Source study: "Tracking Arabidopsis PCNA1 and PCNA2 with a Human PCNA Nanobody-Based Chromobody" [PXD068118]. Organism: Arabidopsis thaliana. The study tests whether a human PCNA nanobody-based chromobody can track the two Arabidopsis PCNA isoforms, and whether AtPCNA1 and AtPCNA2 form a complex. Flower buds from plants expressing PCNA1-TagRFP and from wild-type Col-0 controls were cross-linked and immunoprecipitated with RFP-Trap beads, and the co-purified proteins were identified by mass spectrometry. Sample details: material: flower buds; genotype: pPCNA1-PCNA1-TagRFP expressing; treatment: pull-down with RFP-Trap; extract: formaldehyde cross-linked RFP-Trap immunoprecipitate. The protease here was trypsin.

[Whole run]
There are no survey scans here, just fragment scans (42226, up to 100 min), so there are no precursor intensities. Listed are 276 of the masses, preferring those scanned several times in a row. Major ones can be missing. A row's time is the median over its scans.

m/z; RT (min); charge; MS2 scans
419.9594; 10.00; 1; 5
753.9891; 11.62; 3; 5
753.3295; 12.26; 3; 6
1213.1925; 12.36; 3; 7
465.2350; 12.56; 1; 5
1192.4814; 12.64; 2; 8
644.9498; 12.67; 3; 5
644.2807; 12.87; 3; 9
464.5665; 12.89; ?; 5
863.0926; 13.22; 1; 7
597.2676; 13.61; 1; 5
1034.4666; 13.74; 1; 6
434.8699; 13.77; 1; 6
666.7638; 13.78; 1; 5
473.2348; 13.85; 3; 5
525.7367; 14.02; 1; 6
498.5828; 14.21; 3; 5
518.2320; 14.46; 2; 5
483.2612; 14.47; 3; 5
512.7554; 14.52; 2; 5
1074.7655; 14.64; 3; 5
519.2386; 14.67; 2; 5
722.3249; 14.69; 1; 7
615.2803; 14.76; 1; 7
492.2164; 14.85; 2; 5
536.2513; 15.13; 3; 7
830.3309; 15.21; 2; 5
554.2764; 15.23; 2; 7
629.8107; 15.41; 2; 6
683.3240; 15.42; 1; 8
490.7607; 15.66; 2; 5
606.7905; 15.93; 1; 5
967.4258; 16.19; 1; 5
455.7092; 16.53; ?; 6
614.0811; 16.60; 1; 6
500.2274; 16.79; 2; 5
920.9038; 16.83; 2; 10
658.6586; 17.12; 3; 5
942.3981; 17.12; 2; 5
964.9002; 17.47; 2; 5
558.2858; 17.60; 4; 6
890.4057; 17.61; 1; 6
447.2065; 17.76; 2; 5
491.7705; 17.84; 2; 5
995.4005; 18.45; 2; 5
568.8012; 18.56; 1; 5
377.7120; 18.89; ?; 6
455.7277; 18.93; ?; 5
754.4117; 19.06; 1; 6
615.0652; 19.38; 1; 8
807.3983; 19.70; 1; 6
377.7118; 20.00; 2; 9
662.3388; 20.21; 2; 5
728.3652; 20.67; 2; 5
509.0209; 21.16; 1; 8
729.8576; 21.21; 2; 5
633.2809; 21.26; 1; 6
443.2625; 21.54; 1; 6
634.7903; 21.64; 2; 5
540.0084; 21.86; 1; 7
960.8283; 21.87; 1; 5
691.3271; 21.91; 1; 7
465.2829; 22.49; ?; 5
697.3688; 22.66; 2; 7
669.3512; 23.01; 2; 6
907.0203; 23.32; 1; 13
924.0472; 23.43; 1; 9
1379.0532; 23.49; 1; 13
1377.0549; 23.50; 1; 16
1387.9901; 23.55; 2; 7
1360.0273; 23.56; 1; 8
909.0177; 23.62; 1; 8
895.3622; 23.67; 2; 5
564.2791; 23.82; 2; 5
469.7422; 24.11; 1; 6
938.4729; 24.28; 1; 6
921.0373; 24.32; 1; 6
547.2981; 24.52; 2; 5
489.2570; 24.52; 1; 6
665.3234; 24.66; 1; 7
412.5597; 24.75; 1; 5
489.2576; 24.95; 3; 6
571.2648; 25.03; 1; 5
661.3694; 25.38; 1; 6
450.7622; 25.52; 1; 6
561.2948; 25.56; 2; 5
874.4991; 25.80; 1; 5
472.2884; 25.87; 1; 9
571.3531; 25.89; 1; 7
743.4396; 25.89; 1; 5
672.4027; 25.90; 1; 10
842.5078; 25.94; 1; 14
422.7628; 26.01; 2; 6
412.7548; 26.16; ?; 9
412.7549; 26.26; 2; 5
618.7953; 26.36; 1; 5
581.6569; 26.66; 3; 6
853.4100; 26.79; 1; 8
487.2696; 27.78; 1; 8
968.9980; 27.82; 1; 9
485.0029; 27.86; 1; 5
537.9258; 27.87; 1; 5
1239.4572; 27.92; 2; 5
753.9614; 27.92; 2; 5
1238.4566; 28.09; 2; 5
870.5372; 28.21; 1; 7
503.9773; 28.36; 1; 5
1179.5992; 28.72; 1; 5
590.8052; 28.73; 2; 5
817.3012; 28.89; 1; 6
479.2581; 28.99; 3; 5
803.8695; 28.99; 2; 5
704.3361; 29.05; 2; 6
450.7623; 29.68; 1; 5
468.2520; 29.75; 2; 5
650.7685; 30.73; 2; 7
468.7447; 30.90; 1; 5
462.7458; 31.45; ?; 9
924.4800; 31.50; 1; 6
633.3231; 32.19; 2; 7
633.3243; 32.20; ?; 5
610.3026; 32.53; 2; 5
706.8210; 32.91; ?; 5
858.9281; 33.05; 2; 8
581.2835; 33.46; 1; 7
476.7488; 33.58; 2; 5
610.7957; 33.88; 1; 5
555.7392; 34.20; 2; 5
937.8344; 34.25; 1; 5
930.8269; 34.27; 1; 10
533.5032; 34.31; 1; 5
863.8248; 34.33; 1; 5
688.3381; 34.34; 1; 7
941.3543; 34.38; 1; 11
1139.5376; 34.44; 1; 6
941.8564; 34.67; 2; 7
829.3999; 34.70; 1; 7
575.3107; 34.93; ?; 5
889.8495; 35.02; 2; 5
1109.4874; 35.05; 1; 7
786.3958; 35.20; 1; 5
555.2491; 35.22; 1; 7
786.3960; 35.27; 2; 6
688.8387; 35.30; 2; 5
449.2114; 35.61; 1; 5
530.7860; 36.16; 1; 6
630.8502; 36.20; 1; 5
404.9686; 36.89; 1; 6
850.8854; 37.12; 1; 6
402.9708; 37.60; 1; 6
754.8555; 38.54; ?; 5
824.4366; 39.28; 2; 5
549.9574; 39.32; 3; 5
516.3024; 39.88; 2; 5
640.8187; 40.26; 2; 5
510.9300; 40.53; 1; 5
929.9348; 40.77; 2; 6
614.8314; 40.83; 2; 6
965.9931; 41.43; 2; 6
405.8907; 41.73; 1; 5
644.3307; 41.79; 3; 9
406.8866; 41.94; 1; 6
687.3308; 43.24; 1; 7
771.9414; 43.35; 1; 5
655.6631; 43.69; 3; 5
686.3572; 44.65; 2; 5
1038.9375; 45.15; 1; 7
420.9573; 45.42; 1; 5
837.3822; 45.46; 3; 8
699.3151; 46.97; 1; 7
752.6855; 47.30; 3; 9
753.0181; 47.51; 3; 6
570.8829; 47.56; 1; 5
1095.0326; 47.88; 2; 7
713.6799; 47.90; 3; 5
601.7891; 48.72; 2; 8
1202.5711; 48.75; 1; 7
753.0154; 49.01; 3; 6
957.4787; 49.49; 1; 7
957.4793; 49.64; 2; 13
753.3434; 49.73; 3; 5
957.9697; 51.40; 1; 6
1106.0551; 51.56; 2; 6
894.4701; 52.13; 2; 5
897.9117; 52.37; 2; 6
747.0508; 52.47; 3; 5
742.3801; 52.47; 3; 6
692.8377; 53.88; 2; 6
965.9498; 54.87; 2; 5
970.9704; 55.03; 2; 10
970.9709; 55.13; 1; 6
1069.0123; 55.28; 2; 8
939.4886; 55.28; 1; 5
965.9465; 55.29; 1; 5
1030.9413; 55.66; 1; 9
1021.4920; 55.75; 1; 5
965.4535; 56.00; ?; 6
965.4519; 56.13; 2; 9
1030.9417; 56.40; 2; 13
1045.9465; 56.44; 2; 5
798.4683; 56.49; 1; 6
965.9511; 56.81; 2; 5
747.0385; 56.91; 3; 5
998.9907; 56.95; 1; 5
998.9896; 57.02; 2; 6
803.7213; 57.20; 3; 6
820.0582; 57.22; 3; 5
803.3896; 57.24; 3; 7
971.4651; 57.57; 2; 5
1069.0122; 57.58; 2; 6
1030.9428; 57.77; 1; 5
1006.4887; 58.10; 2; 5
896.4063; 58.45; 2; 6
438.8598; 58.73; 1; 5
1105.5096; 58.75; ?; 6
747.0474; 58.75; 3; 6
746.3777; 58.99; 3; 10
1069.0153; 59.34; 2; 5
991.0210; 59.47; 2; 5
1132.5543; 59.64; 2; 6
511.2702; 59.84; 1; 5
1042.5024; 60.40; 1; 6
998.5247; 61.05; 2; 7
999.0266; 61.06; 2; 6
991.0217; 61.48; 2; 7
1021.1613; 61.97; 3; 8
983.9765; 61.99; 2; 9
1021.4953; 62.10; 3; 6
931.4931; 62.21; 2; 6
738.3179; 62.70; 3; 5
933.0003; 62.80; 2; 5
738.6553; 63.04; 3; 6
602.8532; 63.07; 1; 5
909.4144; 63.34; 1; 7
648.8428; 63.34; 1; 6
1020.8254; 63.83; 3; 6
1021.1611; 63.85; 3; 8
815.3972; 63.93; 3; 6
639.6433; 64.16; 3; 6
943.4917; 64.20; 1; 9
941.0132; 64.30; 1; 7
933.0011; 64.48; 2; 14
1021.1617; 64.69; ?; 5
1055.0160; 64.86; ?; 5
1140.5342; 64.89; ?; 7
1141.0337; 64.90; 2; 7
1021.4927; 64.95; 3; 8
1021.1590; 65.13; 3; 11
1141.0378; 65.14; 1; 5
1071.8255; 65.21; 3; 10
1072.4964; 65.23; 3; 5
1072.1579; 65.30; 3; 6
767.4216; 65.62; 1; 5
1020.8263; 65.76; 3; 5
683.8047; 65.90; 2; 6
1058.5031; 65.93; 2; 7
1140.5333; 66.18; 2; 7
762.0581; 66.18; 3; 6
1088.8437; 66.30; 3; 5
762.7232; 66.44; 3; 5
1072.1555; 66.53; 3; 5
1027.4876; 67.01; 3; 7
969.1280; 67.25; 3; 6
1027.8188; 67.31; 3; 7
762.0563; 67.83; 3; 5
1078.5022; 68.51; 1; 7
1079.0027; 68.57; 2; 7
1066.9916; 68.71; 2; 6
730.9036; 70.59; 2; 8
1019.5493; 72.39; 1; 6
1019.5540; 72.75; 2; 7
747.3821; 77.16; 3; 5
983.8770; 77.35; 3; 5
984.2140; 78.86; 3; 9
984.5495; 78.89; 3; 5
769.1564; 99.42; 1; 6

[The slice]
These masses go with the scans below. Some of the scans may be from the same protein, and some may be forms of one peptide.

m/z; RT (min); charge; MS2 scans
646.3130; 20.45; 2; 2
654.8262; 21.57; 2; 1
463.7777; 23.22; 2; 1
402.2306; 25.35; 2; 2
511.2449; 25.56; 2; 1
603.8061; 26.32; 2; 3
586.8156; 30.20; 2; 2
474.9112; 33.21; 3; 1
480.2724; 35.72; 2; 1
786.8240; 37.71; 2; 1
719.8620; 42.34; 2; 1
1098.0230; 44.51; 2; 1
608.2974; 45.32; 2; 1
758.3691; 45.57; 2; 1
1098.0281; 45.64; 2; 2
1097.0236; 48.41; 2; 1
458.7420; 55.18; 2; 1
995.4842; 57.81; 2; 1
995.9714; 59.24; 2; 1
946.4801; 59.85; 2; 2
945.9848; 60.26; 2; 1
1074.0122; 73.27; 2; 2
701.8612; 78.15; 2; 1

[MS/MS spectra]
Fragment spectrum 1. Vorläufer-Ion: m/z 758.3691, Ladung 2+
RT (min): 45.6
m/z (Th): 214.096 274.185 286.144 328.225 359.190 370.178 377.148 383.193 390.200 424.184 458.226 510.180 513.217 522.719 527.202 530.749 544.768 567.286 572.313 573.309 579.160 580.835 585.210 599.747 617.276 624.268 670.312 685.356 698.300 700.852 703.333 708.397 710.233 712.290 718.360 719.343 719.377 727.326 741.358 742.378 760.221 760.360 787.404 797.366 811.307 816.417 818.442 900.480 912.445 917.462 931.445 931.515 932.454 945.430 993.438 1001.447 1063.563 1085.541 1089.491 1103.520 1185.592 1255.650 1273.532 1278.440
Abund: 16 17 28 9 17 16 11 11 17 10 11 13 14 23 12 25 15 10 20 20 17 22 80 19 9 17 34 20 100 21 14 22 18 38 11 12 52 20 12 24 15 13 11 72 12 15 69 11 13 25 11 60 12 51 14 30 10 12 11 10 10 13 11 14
Explained peaks:
359.190 y3
572.313 y6
585.210 b6
698.300 b7
700.852 y14^2+
719.377 y7
797.366 b8
818.442 y8
931.515 y9
1001.447 b10
Suggested sequence: DPEGGEIVFGGVDPK (prob. 0.99)

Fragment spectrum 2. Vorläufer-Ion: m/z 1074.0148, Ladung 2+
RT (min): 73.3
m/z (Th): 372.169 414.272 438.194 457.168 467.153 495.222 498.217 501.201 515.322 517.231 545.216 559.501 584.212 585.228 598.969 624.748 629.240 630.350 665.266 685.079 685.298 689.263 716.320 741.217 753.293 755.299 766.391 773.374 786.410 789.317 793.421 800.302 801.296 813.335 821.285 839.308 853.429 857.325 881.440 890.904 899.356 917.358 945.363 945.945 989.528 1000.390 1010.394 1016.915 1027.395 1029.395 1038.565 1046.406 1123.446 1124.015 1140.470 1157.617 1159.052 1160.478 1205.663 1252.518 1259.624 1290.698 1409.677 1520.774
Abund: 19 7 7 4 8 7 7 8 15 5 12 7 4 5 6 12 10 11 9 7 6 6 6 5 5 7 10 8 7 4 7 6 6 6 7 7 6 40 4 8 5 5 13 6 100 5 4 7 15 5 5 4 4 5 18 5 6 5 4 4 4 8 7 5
Explained peaks:
414.272 y4
515.322 y5
517.231 b4
630.350 y6
793.421 y7
800.302 b7
839.308 b8-H2O
857.325 b8
989.528 y9
1027.395 b10-H2O
1140.470 b11-H2O
1290.698 y12
Suggested sequence: C(cam)IWGQ(-nh3)GDGSTIPVYDTPIGK (prob. 0.35); else other (prob. 0.65)

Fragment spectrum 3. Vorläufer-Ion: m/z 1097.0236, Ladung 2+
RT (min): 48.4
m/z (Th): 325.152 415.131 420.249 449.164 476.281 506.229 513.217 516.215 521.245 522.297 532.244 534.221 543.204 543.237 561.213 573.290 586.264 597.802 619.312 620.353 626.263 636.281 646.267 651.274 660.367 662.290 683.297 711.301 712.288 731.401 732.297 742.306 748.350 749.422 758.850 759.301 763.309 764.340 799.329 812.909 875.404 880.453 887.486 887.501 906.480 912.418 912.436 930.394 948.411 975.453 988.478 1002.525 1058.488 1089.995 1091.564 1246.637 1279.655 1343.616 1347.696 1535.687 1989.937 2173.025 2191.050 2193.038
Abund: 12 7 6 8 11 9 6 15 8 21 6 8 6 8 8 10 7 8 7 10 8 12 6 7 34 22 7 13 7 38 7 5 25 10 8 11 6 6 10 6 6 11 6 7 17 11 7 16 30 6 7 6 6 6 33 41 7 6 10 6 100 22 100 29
Explained peaks:
476.281 y4
506.229 a5
516.215 b5-H2O
534.221 b5
660.367 y6
662.290 b6
731.401 y7
759.301 b7-NH3
887.501 y9
930.394 b9-H2O
948.411 b9
Suggested sequence: DMSTVQNATPFNGVAPSTTVR (prob. 0.90)

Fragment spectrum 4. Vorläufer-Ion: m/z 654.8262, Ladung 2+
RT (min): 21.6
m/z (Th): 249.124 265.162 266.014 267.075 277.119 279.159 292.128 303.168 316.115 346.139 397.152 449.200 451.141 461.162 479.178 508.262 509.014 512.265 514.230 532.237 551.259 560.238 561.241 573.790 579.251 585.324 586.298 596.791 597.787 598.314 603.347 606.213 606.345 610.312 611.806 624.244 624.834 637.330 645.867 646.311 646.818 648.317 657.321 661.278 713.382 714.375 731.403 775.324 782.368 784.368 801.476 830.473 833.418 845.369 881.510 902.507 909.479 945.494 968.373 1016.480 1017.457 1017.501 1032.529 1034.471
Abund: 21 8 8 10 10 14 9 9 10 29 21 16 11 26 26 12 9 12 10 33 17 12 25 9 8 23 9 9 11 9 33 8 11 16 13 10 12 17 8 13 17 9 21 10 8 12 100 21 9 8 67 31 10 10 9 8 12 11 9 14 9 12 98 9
Explained peaks:
249.124 a2
277.119 b2
346.139 b3-H2O
449.200 int(FSDV)
461.162 b4-H2O
479.178 b4
508.262 y9-NH3^2+
560.238 b5-H2O
585.324 y5-H2O
603.347 y5
646.311 p-NH3^2+
646.818 p-NH3^2+ M+1
713.382 y6-H2O
714.375 y6-NH3
731.403 y6
775.324 b7-H2O
830.473 y7
945.494 y8
1016.480 b9-H2O
1017.457 b9-NH3
1032.529 y9
1034.471 b9
Suggested sequence: EFSDVQSQIQK (prob. 0.99)

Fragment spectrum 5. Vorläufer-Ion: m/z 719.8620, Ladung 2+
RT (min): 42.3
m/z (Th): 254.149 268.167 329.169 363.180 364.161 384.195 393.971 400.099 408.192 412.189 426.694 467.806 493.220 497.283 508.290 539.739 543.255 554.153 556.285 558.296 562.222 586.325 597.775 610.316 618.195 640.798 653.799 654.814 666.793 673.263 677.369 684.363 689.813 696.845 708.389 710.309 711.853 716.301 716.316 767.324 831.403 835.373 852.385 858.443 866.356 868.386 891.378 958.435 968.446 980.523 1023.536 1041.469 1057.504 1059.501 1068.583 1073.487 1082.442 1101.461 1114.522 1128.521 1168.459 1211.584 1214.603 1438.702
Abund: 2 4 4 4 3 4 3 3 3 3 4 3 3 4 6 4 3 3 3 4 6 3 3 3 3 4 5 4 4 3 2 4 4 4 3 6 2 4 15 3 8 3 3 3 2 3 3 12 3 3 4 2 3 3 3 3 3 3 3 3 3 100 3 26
Explained peaks:
254.149 int(PGV)
556.285 y4
597.775 y10-NH3^2+
610.316 b6
716.316 y5
958.435 y7
1057.504 y8
1114.522 y9
1211.584 y10
1438.702 p
Suggested sequence: NLPGVELC(cam)H(ox)VER (prob. 0.70); else other (prob. 0.30)

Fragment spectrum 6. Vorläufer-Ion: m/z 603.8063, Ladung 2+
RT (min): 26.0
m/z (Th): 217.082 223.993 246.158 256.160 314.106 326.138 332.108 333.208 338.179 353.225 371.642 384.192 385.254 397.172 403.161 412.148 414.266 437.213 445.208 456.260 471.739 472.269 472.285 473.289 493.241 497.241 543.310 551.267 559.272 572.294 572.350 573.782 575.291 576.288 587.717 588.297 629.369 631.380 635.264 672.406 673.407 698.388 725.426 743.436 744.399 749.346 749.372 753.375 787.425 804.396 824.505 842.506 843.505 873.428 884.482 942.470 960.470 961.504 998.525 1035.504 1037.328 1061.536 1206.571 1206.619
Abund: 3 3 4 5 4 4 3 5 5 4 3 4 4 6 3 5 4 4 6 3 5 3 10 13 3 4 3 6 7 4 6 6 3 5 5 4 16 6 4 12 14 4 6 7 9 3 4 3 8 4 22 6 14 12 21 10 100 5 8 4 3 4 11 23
Explained peaks:
246.158 y2
332.108 int(SED)
445.208 b4-H2O
456.260 y4-NH3
471.739 y9-H2O^2+
473.289 y4
572.350 y5
629.369 y6
635.264 b6
744.399 y7
873.428 y8
942.470 y9-H2O
960.470 y9
Suggested sequence: FVSEDGVINAR (prob. 0.99)

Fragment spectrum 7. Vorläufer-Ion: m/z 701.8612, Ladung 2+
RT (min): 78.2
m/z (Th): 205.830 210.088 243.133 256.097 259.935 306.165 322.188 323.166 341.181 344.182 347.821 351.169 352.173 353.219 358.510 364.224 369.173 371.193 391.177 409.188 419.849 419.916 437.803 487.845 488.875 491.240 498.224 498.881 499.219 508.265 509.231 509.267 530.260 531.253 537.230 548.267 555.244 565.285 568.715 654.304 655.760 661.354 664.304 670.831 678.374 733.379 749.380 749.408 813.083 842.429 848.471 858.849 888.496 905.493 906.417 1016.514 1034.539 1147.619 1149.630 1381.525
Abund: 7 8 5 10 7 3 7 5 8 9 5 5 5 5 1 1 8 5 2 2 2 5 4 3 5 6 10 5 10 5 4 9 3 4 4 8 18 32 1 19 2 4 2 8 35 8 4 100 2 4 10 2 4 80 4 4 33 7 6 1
Explained peaks:
491.240 b4-NH3
498.224 y4
508.265 b4
537.230 y5-H2O
548.267 b5-NH3
555.244 y5
565.285 b5
654.304 y6
661.354 b6-NH3
678.374 b6
749.408 b7
848.471 b8
905.493 b9
Suggested sequence: GFRFGLAVGVHNE (prob. 0.99)

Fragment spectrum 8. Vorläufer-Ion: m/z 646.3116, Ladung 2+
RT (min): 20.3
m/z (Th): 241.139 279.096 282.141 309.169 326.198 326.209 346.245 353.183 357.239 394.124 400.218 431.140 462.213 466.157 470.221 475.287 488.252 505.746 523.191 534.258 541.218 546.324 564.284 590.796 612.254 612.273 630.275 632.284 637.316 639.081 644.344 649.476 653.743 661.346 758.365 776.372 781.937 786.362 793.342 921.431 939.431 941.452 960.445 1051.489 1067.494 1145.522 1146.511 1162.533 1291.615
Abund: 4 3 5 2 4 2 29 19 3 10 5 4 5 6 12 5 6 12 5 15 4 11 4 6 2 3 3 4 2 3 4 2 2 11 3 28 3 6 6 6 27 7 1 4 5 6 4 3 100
Explained peaks:
279.096 int(YD)
282.141 b3
346.245 y3
353.183 b4
394.124 int(YDD)
400.218 int(AEKA)
431.140 int(DDAE)
470.221 y8^2+
475.287 y4
505.746 y9^2+
534.258 y10^2+
546.324 y5
590.796 y11^2+
637.316 p-H2O^2+
661.346 y6
758.365 y7-H2O
776.372 y7
921.431 y8-H2O
939.431 y8
1067.494 y10
1145.522 b11
1291.615 p
Suggested sequence: (pyro)-QIGAYDDAEKAK (prob. 0.99)

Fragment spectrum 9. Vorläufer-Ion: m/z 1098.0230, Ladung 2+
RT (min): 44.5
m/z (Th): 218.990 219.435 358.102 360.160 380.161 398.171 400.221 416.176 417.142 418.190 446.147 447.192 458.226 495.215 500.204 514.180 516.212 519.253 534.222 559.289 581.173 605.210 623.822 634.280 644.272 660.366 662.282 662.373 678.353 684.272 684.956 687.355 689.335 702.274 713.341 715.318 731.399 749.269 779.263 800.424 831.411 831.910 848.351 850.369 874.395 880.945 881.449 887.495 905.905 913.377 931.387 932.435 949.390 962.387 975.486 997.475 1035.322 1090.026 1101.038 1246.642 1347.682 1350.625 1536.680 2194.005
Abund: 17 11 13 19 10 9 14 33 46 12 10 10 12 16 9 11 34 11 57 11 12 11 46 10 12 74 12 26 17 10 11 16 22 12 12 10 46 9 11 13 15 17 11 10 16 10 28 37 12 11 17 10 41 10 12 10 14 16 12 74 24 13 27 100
Against scan 3, this peptide measures about 2.00 Da heavier. Recurring here: scan 3's b5, b6, y6, y7 and y9.
Explained peaks:
416.176 int(QN(deam)AT)
417.142 b4-H2O
516.212 b5-H2O
534.222 b5
623.822 y12^2+
644.272 b6-H2O
660.366 y6
662.282 b6
731.399 y7
831.411 y16^2+
831.910 y16^2+ M+1
848.351 b8
880.945 y17^2+
887.495 y9
931.387 b9-H2O
949.390 b9
1246.642 y12
1347.682 y13
Suggested sequence: DMSTVQN(deam)ATPFN(deam)GVAPSTTVR (prob. 0.85); else other (prob. 0.15)

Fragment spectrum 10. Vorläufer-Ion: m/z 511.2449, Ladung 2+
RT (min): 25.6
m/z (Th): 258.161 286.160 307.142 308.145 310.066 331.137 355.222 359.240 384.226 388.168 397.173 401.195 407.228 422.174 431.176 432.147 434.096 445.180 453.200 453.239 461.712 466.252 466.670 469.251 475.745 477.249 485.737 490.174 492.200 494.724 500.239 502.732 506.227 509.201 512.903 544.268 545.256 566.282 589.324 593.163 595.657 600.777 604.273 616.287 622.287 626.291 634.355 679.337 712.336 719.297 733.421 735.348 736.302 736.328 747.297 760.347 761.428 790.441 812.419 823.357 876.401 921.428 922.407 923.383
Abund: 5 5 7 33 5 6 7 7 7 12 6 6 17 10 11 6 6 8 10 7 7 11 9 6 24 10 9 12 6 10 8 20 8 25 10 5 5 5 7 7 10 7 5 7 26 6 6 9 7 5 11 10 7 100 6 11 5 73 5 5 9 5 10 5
Explained peaks:
258.161 a2
286.160 b2
307.142 y2
422.174 y3
453.200 y7-NH3^2+
461.712 y7^2+
502.732 p-NH3^2+
509.201 y4
604.273 y5-H2O
622.287 y5
719.297 y6-NH3
736.328 y6
922.407 y7
Suggested sequence: VWNLSN(deam)C(cam)K (prob. 0.98)

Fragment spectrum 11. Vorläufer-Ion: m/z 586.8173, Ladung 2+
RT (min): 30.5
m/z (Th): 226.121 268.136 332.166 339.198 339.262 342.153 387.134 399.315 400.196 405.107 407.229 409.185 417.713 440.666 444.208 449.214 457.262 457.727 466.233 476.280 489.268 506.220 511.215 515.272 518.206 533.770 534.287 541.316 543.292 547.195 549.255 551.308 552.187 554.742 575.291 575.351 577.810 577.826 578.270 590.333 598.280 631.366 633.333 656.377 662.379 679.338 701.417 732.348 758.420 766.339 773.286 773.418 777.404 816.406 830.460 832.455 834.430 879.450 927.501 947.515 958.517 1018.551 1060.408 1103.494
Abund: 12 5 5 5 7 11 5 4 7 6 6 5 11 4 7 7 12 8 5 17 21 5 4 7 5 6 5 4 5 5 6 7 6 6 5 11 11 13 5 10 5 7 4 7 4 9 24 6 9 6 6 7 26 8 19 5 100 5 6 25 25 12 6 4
Explained peaks:
226.121 b3
339.198 b4
417.713 y8^2+
476.280 y4
575.351 y5
577.810 p-H2O^2+
598.280 b7
662.379 y6
679.338 b8-H2O
777.404 y7
816.406 y8-H2O
834.430 y8
879.450 b10-H2O
947.515 y9
1018.551 y10
Suggested sequence: (+26)-AGALGDSVSITR (prob. 0.85); else other (prob. 0.15)

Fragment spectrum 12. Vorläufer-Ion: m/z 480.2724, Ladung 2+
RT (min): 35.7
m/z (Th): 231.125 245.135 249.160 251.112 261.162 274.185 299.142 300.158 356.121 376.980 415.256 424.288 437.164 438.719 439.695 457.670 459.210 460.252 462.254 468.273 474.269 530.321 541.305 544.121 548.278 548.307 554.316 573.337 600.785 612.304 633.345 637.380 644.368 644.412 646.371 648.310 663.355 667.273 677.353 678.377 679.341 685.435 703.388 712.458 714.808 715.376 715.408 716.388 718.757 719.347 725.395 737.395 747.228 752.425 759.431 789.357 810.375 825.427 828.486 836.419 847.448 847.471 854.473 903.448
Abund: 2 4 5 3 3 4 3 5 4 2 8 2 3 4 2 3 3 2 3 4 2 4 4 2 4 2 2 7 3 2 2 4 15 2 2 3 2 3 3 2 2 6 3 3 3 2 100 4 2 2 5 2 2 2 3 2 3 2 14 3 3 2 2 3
Explained peaks:
245.135 b2
274.185 y2
460.252 y4
573.337 y5
644.368 y6
715.408 y7
828.486 y8
Suggested sequence: MIAAIDAVR (prob. 0.99)

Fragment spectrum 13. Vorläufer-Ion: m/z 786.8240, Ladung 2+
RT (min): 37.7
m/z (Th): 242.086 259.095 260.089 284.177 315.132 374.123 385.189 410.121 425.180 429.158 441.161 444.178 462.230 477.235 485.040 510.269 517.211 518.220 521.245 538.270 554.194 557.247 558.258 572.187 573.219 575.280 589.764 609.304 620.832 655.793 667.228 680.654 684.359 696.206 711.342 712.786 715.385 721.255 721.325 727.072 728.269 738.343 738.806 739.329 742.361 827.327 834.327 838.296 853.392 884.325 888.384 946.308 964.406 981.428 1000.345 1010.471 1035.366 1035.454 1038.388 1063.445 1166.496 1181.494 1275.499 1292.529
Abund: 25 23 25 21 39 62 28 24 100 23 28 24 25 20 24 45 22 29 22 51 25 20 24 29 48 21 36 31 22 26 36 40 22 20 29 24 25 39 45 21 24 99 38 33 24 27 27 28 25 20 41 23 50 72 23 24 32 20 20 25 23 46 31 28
Explained peaks:
374.123 y3-H2O
425.180 b3
510.269 a4
521.245 b4-NH3
538.270 b4
609.304 b5
721.255 y6
721.325 b6-NH3
738.343 b6
964.406 b8-NH3
981.428 b8
1035.366 y9
1035.454 b9-NH3
1181.494 b10
1292.529 b11-H2O
Suggested sequence: YFNIAENEAEEED (prob. 0.99)

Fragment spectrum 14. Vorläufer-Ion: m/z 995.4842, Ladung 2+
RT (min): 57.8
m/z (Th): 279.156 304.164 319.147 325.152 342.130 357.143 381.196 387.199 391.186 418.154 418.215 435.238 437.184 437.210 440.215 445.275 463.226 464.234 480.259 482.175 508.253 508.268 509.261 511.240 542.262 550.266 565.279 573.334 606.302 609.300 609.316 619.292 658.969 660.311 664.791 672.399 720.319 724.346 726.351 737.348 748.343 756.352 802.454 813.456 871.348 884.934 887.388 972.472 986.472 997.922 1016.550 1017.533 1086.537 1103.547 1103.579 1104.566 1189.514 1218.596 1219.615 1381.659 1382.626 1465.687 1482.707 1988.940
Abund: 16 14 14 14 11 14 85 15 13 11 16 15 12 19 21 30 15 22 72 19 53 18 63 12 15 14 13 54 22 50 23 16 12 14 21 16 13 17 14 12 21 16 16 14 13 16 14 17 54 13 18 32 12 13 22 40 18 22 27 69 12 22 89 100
Explained peaks:
304.164 int(GFV)
418.154 int(DSSQ)
445.275 y4
480.259 a5
508.253 b5
573.334 y5
609.300 b6
672.399 y6
884.934 y16-NH3^2+
887.388 b8
986.472 p-H2O^2+
1016.550 y9
1086.537 y10-NH3
1103.579 y10
1189.514 b11
1218.596 y11
1381.659 y12
1465.687 y13-NH3
1482.707 y13
Suggested sequence: GFGFVTYDSSQEVQNAIK (prob. 0.99)

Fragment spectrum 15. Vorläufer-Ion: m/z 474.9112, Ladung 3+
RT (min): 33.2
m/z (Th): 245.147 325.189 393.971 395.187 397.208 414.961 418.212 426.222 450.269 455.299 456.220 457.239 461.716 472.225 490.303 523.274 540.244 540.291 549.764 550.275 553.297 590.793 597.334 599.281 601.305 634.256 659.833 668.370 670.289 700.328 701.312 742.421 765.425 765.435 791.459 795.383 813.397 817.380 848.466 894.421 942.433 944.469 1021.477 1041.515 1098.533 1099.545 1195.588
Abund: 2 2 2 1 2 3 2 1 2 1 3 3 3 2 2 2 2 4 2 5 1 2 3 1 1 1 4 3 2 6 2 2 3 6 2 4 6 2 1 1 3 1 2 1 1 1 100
Explained peaks:
325.189 b3
540.291 y4
549.764 y9^2+
700.328 y5
795.383 y6-H2O
813.397 y6
942.433 y7
1041.515 y8
1098.533 y9
1099.545 y9 M+1
1195.588 y10
Suggested sequence: NLPGVELC(cam)HVER (prob. 0.99)

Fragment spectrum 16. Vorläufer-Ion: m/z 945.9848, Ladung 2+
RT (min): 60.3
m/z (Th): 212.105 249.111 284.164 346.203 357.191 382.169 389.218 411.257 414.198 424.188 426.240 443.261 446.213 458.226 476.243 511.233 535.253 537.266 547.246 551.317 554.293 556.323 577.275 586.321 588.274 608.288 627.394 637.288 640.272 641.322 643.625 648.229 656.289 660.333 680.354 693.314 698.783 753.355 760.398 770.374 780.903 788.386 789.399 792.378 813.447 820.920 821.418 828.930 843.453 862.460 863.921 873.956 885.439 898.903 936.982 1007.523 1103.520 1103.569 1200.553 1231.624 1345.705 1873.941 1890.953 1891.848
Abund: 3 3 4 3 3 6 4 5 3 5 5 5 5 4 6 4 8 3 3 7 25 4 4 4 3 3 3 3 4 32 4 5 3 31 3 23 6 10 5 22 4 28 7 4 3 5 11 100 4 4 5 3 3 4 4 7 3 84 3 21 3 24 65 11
Explained peaks:
411.257 int(PTIV)
535.253 y4
547.246 b5
554.293 int(PNTLQ)
588.274 y5-H2O
660.333 b6
693.314 y6
760.398 a7
770.374 b7-H2O
788.386 b7
792.378 y7
828.930 y15^2+
863.921 y16-NH3^2+
885.439 b8
936.982 p-H2O^2+
1103.569 y10
1231.624 y11
1890.953 p
Suggested sequence: FSPNTLQPTIVSASWDK (prob. 0.99)

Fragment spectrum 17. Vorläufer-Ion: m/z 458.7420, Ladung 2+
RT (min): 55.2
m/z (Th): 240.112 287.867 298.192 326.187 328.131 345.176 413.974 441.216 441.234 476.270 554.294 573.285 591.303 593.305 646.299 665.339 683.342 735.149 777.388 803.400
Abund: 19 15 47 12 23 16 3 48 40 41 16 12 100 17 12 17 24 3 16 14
Explained peaks:
298.192 a2
326.187 b2
345.176 y3-H2O
441.216 b3
476.270 y4
554.294 b4
573.285 y5-H2O
591.303 y5
665.339 b5-H2O
683.342 b5
777.388 y6
Suggested sequence: (+26)-IWDLESK (prob. 0.85); else other (prob. 0.15)

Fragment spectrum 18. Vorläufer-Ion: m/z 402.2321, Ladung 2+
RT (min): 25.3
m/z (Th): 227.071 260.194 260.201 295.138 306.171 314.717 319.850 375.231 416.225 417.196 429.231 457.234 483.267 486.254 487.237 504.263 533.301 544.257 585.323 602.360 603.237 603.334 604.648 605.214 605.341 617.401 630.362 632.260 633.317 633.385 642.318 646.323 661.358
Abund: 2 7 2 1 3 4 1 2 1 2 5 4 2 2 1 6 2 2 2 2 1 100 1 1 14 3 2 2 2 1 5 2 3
Explained peaks:
260.194 y2
429.231 b4
486.254 y4-H2O
487.237 y4-NH3
504.263 y4
544.257 b5
585.323 y5-H2O
603.334 y5
Suggested sequence: SIVEDLK (prob. 0.65); else other (prob. 0.35)

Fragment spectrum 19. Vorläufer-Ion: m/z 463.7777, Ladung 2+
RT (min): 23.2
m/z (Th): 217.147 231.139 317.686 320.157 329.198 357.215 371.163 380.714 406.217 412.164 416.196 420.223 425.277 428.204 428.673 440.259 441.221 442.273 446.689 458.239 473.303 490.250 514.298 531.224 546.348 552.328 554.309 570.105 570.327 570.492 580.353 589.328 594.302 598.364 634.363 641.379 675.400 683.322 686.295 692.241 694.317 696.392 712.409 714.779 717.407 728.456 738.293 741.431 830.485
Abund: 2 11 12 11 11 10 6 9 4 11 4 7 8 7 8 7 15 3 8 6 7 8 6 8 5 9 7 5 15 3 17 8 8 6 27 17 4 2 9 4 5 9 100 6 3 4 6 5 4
Explained peaks:
329.198 y3
357.215 b4
442.273 y4
570.327 y5
580.353 b6-H2O
598.364 b6
641.379 y6
712.409 y7
Suggested sequence: TLAAQIPGR (prob. 0.95)

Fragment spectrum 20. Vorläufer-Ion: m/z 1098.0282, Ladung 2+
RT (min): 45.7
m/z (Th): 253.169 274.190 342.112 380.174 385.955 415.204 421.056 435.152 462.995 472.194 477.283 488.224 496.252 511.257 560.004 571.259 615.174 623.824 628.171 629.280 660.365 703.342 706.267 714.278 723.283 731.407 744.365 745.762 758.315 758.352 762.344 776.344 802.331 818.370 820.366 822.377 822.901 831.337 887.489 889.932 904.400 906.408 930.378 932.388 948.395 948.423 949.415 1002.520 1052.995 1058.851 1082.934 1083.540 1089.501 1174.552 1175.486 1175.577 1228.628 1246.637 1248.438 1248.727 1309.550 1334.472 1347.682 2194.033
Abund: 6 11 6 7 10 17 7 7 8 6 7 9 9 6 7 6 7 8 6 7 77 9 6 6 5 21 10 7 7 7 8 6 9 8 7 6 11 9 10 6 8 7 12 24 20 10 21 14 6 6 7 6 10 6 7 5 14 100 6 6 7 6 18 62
Explained peaks:
274.190 y2
435.152 b4
623.824 y12^2+
660.365 y6
731.407 y7
758.315 b7-H2O
887.489 y9
948.423 b9
1002.520 y10
1175.486 b11-NH3
1228.628 y12-H2O
1246.637 y12
1347.682 y13
2194.033 p
Suggested sequence: DMSTVQNATPFN(deam)GVAPSTTVR via the M+1 peak (prob. 0.90)

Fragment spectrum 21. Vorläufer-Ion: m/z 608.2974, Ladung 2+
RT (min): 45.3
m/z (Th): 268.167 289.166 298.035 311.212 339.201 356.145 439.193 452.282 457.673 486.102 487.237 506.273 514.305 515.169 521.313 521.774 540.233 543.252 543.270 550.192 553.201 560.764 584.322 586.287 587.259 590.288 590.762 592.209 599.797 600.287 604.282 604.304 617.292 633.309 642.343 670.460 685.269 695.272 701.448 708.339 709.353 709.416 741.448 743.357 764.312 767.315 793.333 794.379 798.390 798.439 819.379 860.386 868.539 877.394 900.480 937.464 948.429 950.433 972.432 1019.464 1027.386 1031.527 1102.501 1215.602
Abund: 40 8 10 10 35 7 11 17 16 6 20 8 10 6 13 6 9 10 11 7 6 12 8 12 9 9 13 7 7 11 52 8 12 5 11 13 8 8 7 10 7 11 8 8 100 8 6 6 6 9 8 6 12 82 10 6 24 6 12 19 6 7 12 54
Explained peaks:
268.167 b3
289.166 y2
339.201 b4
439.193 y6^2+
452.282 b5
587.259 y4-NH3
604.282 y4
764.312 y5
798.390 b7
877.394 y6
948.429 y7
1019.464 y8
Suggested sequence: (+26)-LGAAIC(cam)WENR (prob. 0.55); else (+26)-IGAAIC(cam)WENR (prob. 0.25); else other (prob. 0.20)

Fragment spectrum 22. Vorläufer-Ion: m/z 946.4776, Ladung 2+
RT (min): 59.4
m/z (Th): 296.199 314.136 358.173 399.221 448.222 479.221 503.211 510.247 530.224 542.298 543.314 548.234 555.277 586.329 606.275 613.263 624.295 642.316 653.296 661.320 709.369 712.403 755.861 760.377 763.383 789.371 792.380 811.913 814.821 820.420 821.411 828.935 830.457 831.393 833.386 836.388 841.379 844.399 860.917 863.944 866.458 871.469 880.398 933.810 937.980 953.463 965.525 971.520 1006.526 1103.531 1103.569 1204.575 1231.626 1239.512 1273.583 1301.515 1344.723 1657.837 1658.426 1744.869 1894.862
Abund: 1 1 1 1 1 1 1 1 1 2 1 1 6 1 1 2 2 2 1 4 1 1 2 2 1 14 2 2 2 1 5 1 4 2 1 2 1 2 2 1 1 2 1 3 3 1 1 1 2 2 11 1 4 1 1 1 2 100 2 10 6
Compared with scan 16, the neutral mass is about 0.99 Da heavier. Shared peaks include that scan's y7, y10 and y11. Shifted by that mass: that scan's b5 to 548.234, b6 to 661.320, b7 to 789.371.
Explained peaks:
314.136 int(PN(deam)T)
448.222 y3
530.224 b5-H2O
548.234 b5
555.277 int(PN(deam)TLQ)
661.320 b6
789.371 b7
792.380 y7
820.420 y15-H2O^2+
863.944 y16-H2O^2+
937.980 p-NH3^2+
1006.526 y9
1103.569 y10
1231.626 y11
1344.723 y12
1657.837 y15
1744.869 y16
Suggested sequence: FSPN(deam)TLQPTIVSASWDK (prob. 0.95)

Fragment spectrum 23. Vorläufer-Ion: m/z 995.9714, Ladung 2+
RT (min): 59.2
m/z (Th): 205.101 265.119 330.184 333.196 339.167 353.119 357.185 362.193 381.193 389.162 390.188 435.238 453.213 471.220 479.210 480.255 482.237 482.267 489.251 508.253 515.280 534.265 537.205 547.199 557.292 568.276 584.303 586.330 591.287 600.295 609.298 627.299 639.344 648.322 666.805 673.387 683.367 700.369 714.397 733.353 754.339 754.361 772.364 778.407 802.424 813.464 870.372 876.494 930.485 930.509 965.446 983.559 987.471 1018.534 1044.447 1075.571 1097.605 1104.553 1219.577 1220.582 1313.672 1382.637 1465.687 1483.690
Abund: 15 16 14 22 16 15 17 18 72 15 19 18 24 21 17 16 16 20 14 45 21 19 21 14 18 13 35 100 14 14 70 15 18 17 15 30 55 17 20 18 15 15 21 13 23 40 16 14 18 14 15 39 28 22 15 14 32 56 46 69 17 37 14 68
Compared with scan 14, this peptide measures about 0.97 Da heavier. Recurring here: that scan's b5 and b6. Moved by the same mass: that scan's y6 to 673.387, y10 to 1104.553, y11 to 1219.577, y12 to 1382.637, y13 to 1483.690.
Explained peaks:
479.210 int(VTYD)
508.253 b5
557.292 y5-NH3
591.287 b6-H2O
609.298 b6
673.387 y6
754.361 b7-H2O
772.364 b7
802.424 y7
930.485 y8
1104.553 y10
1219.577 y11
1220.582 y11 M+1
1382.637 y12
1465.687 y13-H2O
1483.690 y13
Suggested sequence: GFGFVTYDSSQEVQN(deam)AIK (prob. 0.70); else GFGFVTYDSSQEVQ(deam)NAIK (prob. 0.15); else other (prob. 0.15)

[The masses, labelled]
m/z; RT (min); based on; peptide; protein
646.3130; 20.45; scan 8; (pyro)-QIGAYDDAEKAK; RPL4D (or a close relative)
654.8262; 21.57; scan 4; EFSDVQSQIQK; MAP65-1
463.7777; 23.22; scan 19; TLAAQIPGR; APF2
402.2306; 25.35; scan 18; SIVEDLK (uncertain); RACK1A, if the peptide is right
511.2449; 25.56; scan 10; VWNLSN(deam)C(cam)K; RACK1A
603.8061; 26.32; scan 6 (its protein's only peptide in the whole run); FVSEDGVINAR; Glucose-methanol-choline oxidoreductase N-terminal domain-containing protein (A0A178W4G2) (rests on one peptide)
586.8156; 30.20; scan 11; (+26)-AGALGDSVSITR; RPL22C
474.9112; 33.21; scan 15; NLPGVELC(cam)HVER; RPL4D (or a close relative)
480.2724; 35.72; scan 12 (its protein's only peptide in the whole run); MIAAIDAVR; EMB1144 (rests on one peptide)
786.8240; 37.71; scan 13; YFNIAENEAEEED; RPL22C
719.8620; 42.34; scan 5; NLPGVELC(cam)H(ox)VER (uncertain); RPL4D (or a close relative), if the peptide is right
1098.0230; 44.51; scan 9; DMSTVQN(deam)ATPFN(deam)GVAPSTTVR; NIT1
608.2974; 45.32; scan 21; (+26)-LGAAIC(cam)WENR (uncertain); NIT1 (or a close relative), if the peptide is right
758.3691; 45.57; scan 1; DPEGGEIVFGGVDPK; APA3
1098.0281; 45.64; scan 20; DMSTVQNATPFN(deam)GVAPSTTVR via the M+1 peak; NIT1
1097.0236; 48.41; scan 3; DMSTVQNATPFNGVAPSTTVR; NIT1
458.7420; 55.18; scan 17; (+26)-IWDLESK; RACK1A (or a close relative)
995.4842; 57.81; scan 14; GFGFVTYDSSQEVQNAIK; CP29B
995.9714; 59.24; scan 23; GFGFVTYDSSQEVQN(deam)AIK (site uncertain); CP29B
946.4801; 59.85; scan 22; FSPN(deam)TLQPTIVSASWDK; RACK1A
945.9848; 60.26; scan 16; FSPNTLQPTIVSASWDK; RACK1A
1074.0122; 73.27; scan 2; C(cam)IWGQ(-nh3)GDGSTIPVYDTPIGK (only a guess); NIT1 (or a close relative), if the peptide is right
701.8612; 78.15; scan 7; GFRFGLAVGVHNE; NIT1 (or a close relative)

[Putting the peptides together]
- Scans 3, 7, 9 and 20: 2 peptides of Nitrilase 1 (NIT1, P32961). These scans cover residues 6-26 and 74-86 of its 346 residues. 1 of the peptides could also come from a close relative. Scans 2 and 21 may belong here too.
- Scans 8 and 15: 2 peptides of Large ribosomal subunit protein uL4y (RPL4D, P49691). These scans cover residues 179-190 and 230-241 of its 407 residues. Each could also come from a close relative. Scan 5 may belong here too.
- Scans 10, 16, 17 and 22: 3 peptides of Small ribosomal subunit protein RACK1z (RACK1A, O24456). These scans cover residues 158-174, 178-185 and 260-266 of its 327 residues. 1 of the peptides could also come from a close relative. Scan 18 may belong here too.
- Scans 11 and 13: 2 peptides of Large ribosomal subunit protein eL22y (RPL22C, Q9FE58). These scans cover residues 50-61 and 112-124 of its 124 residues.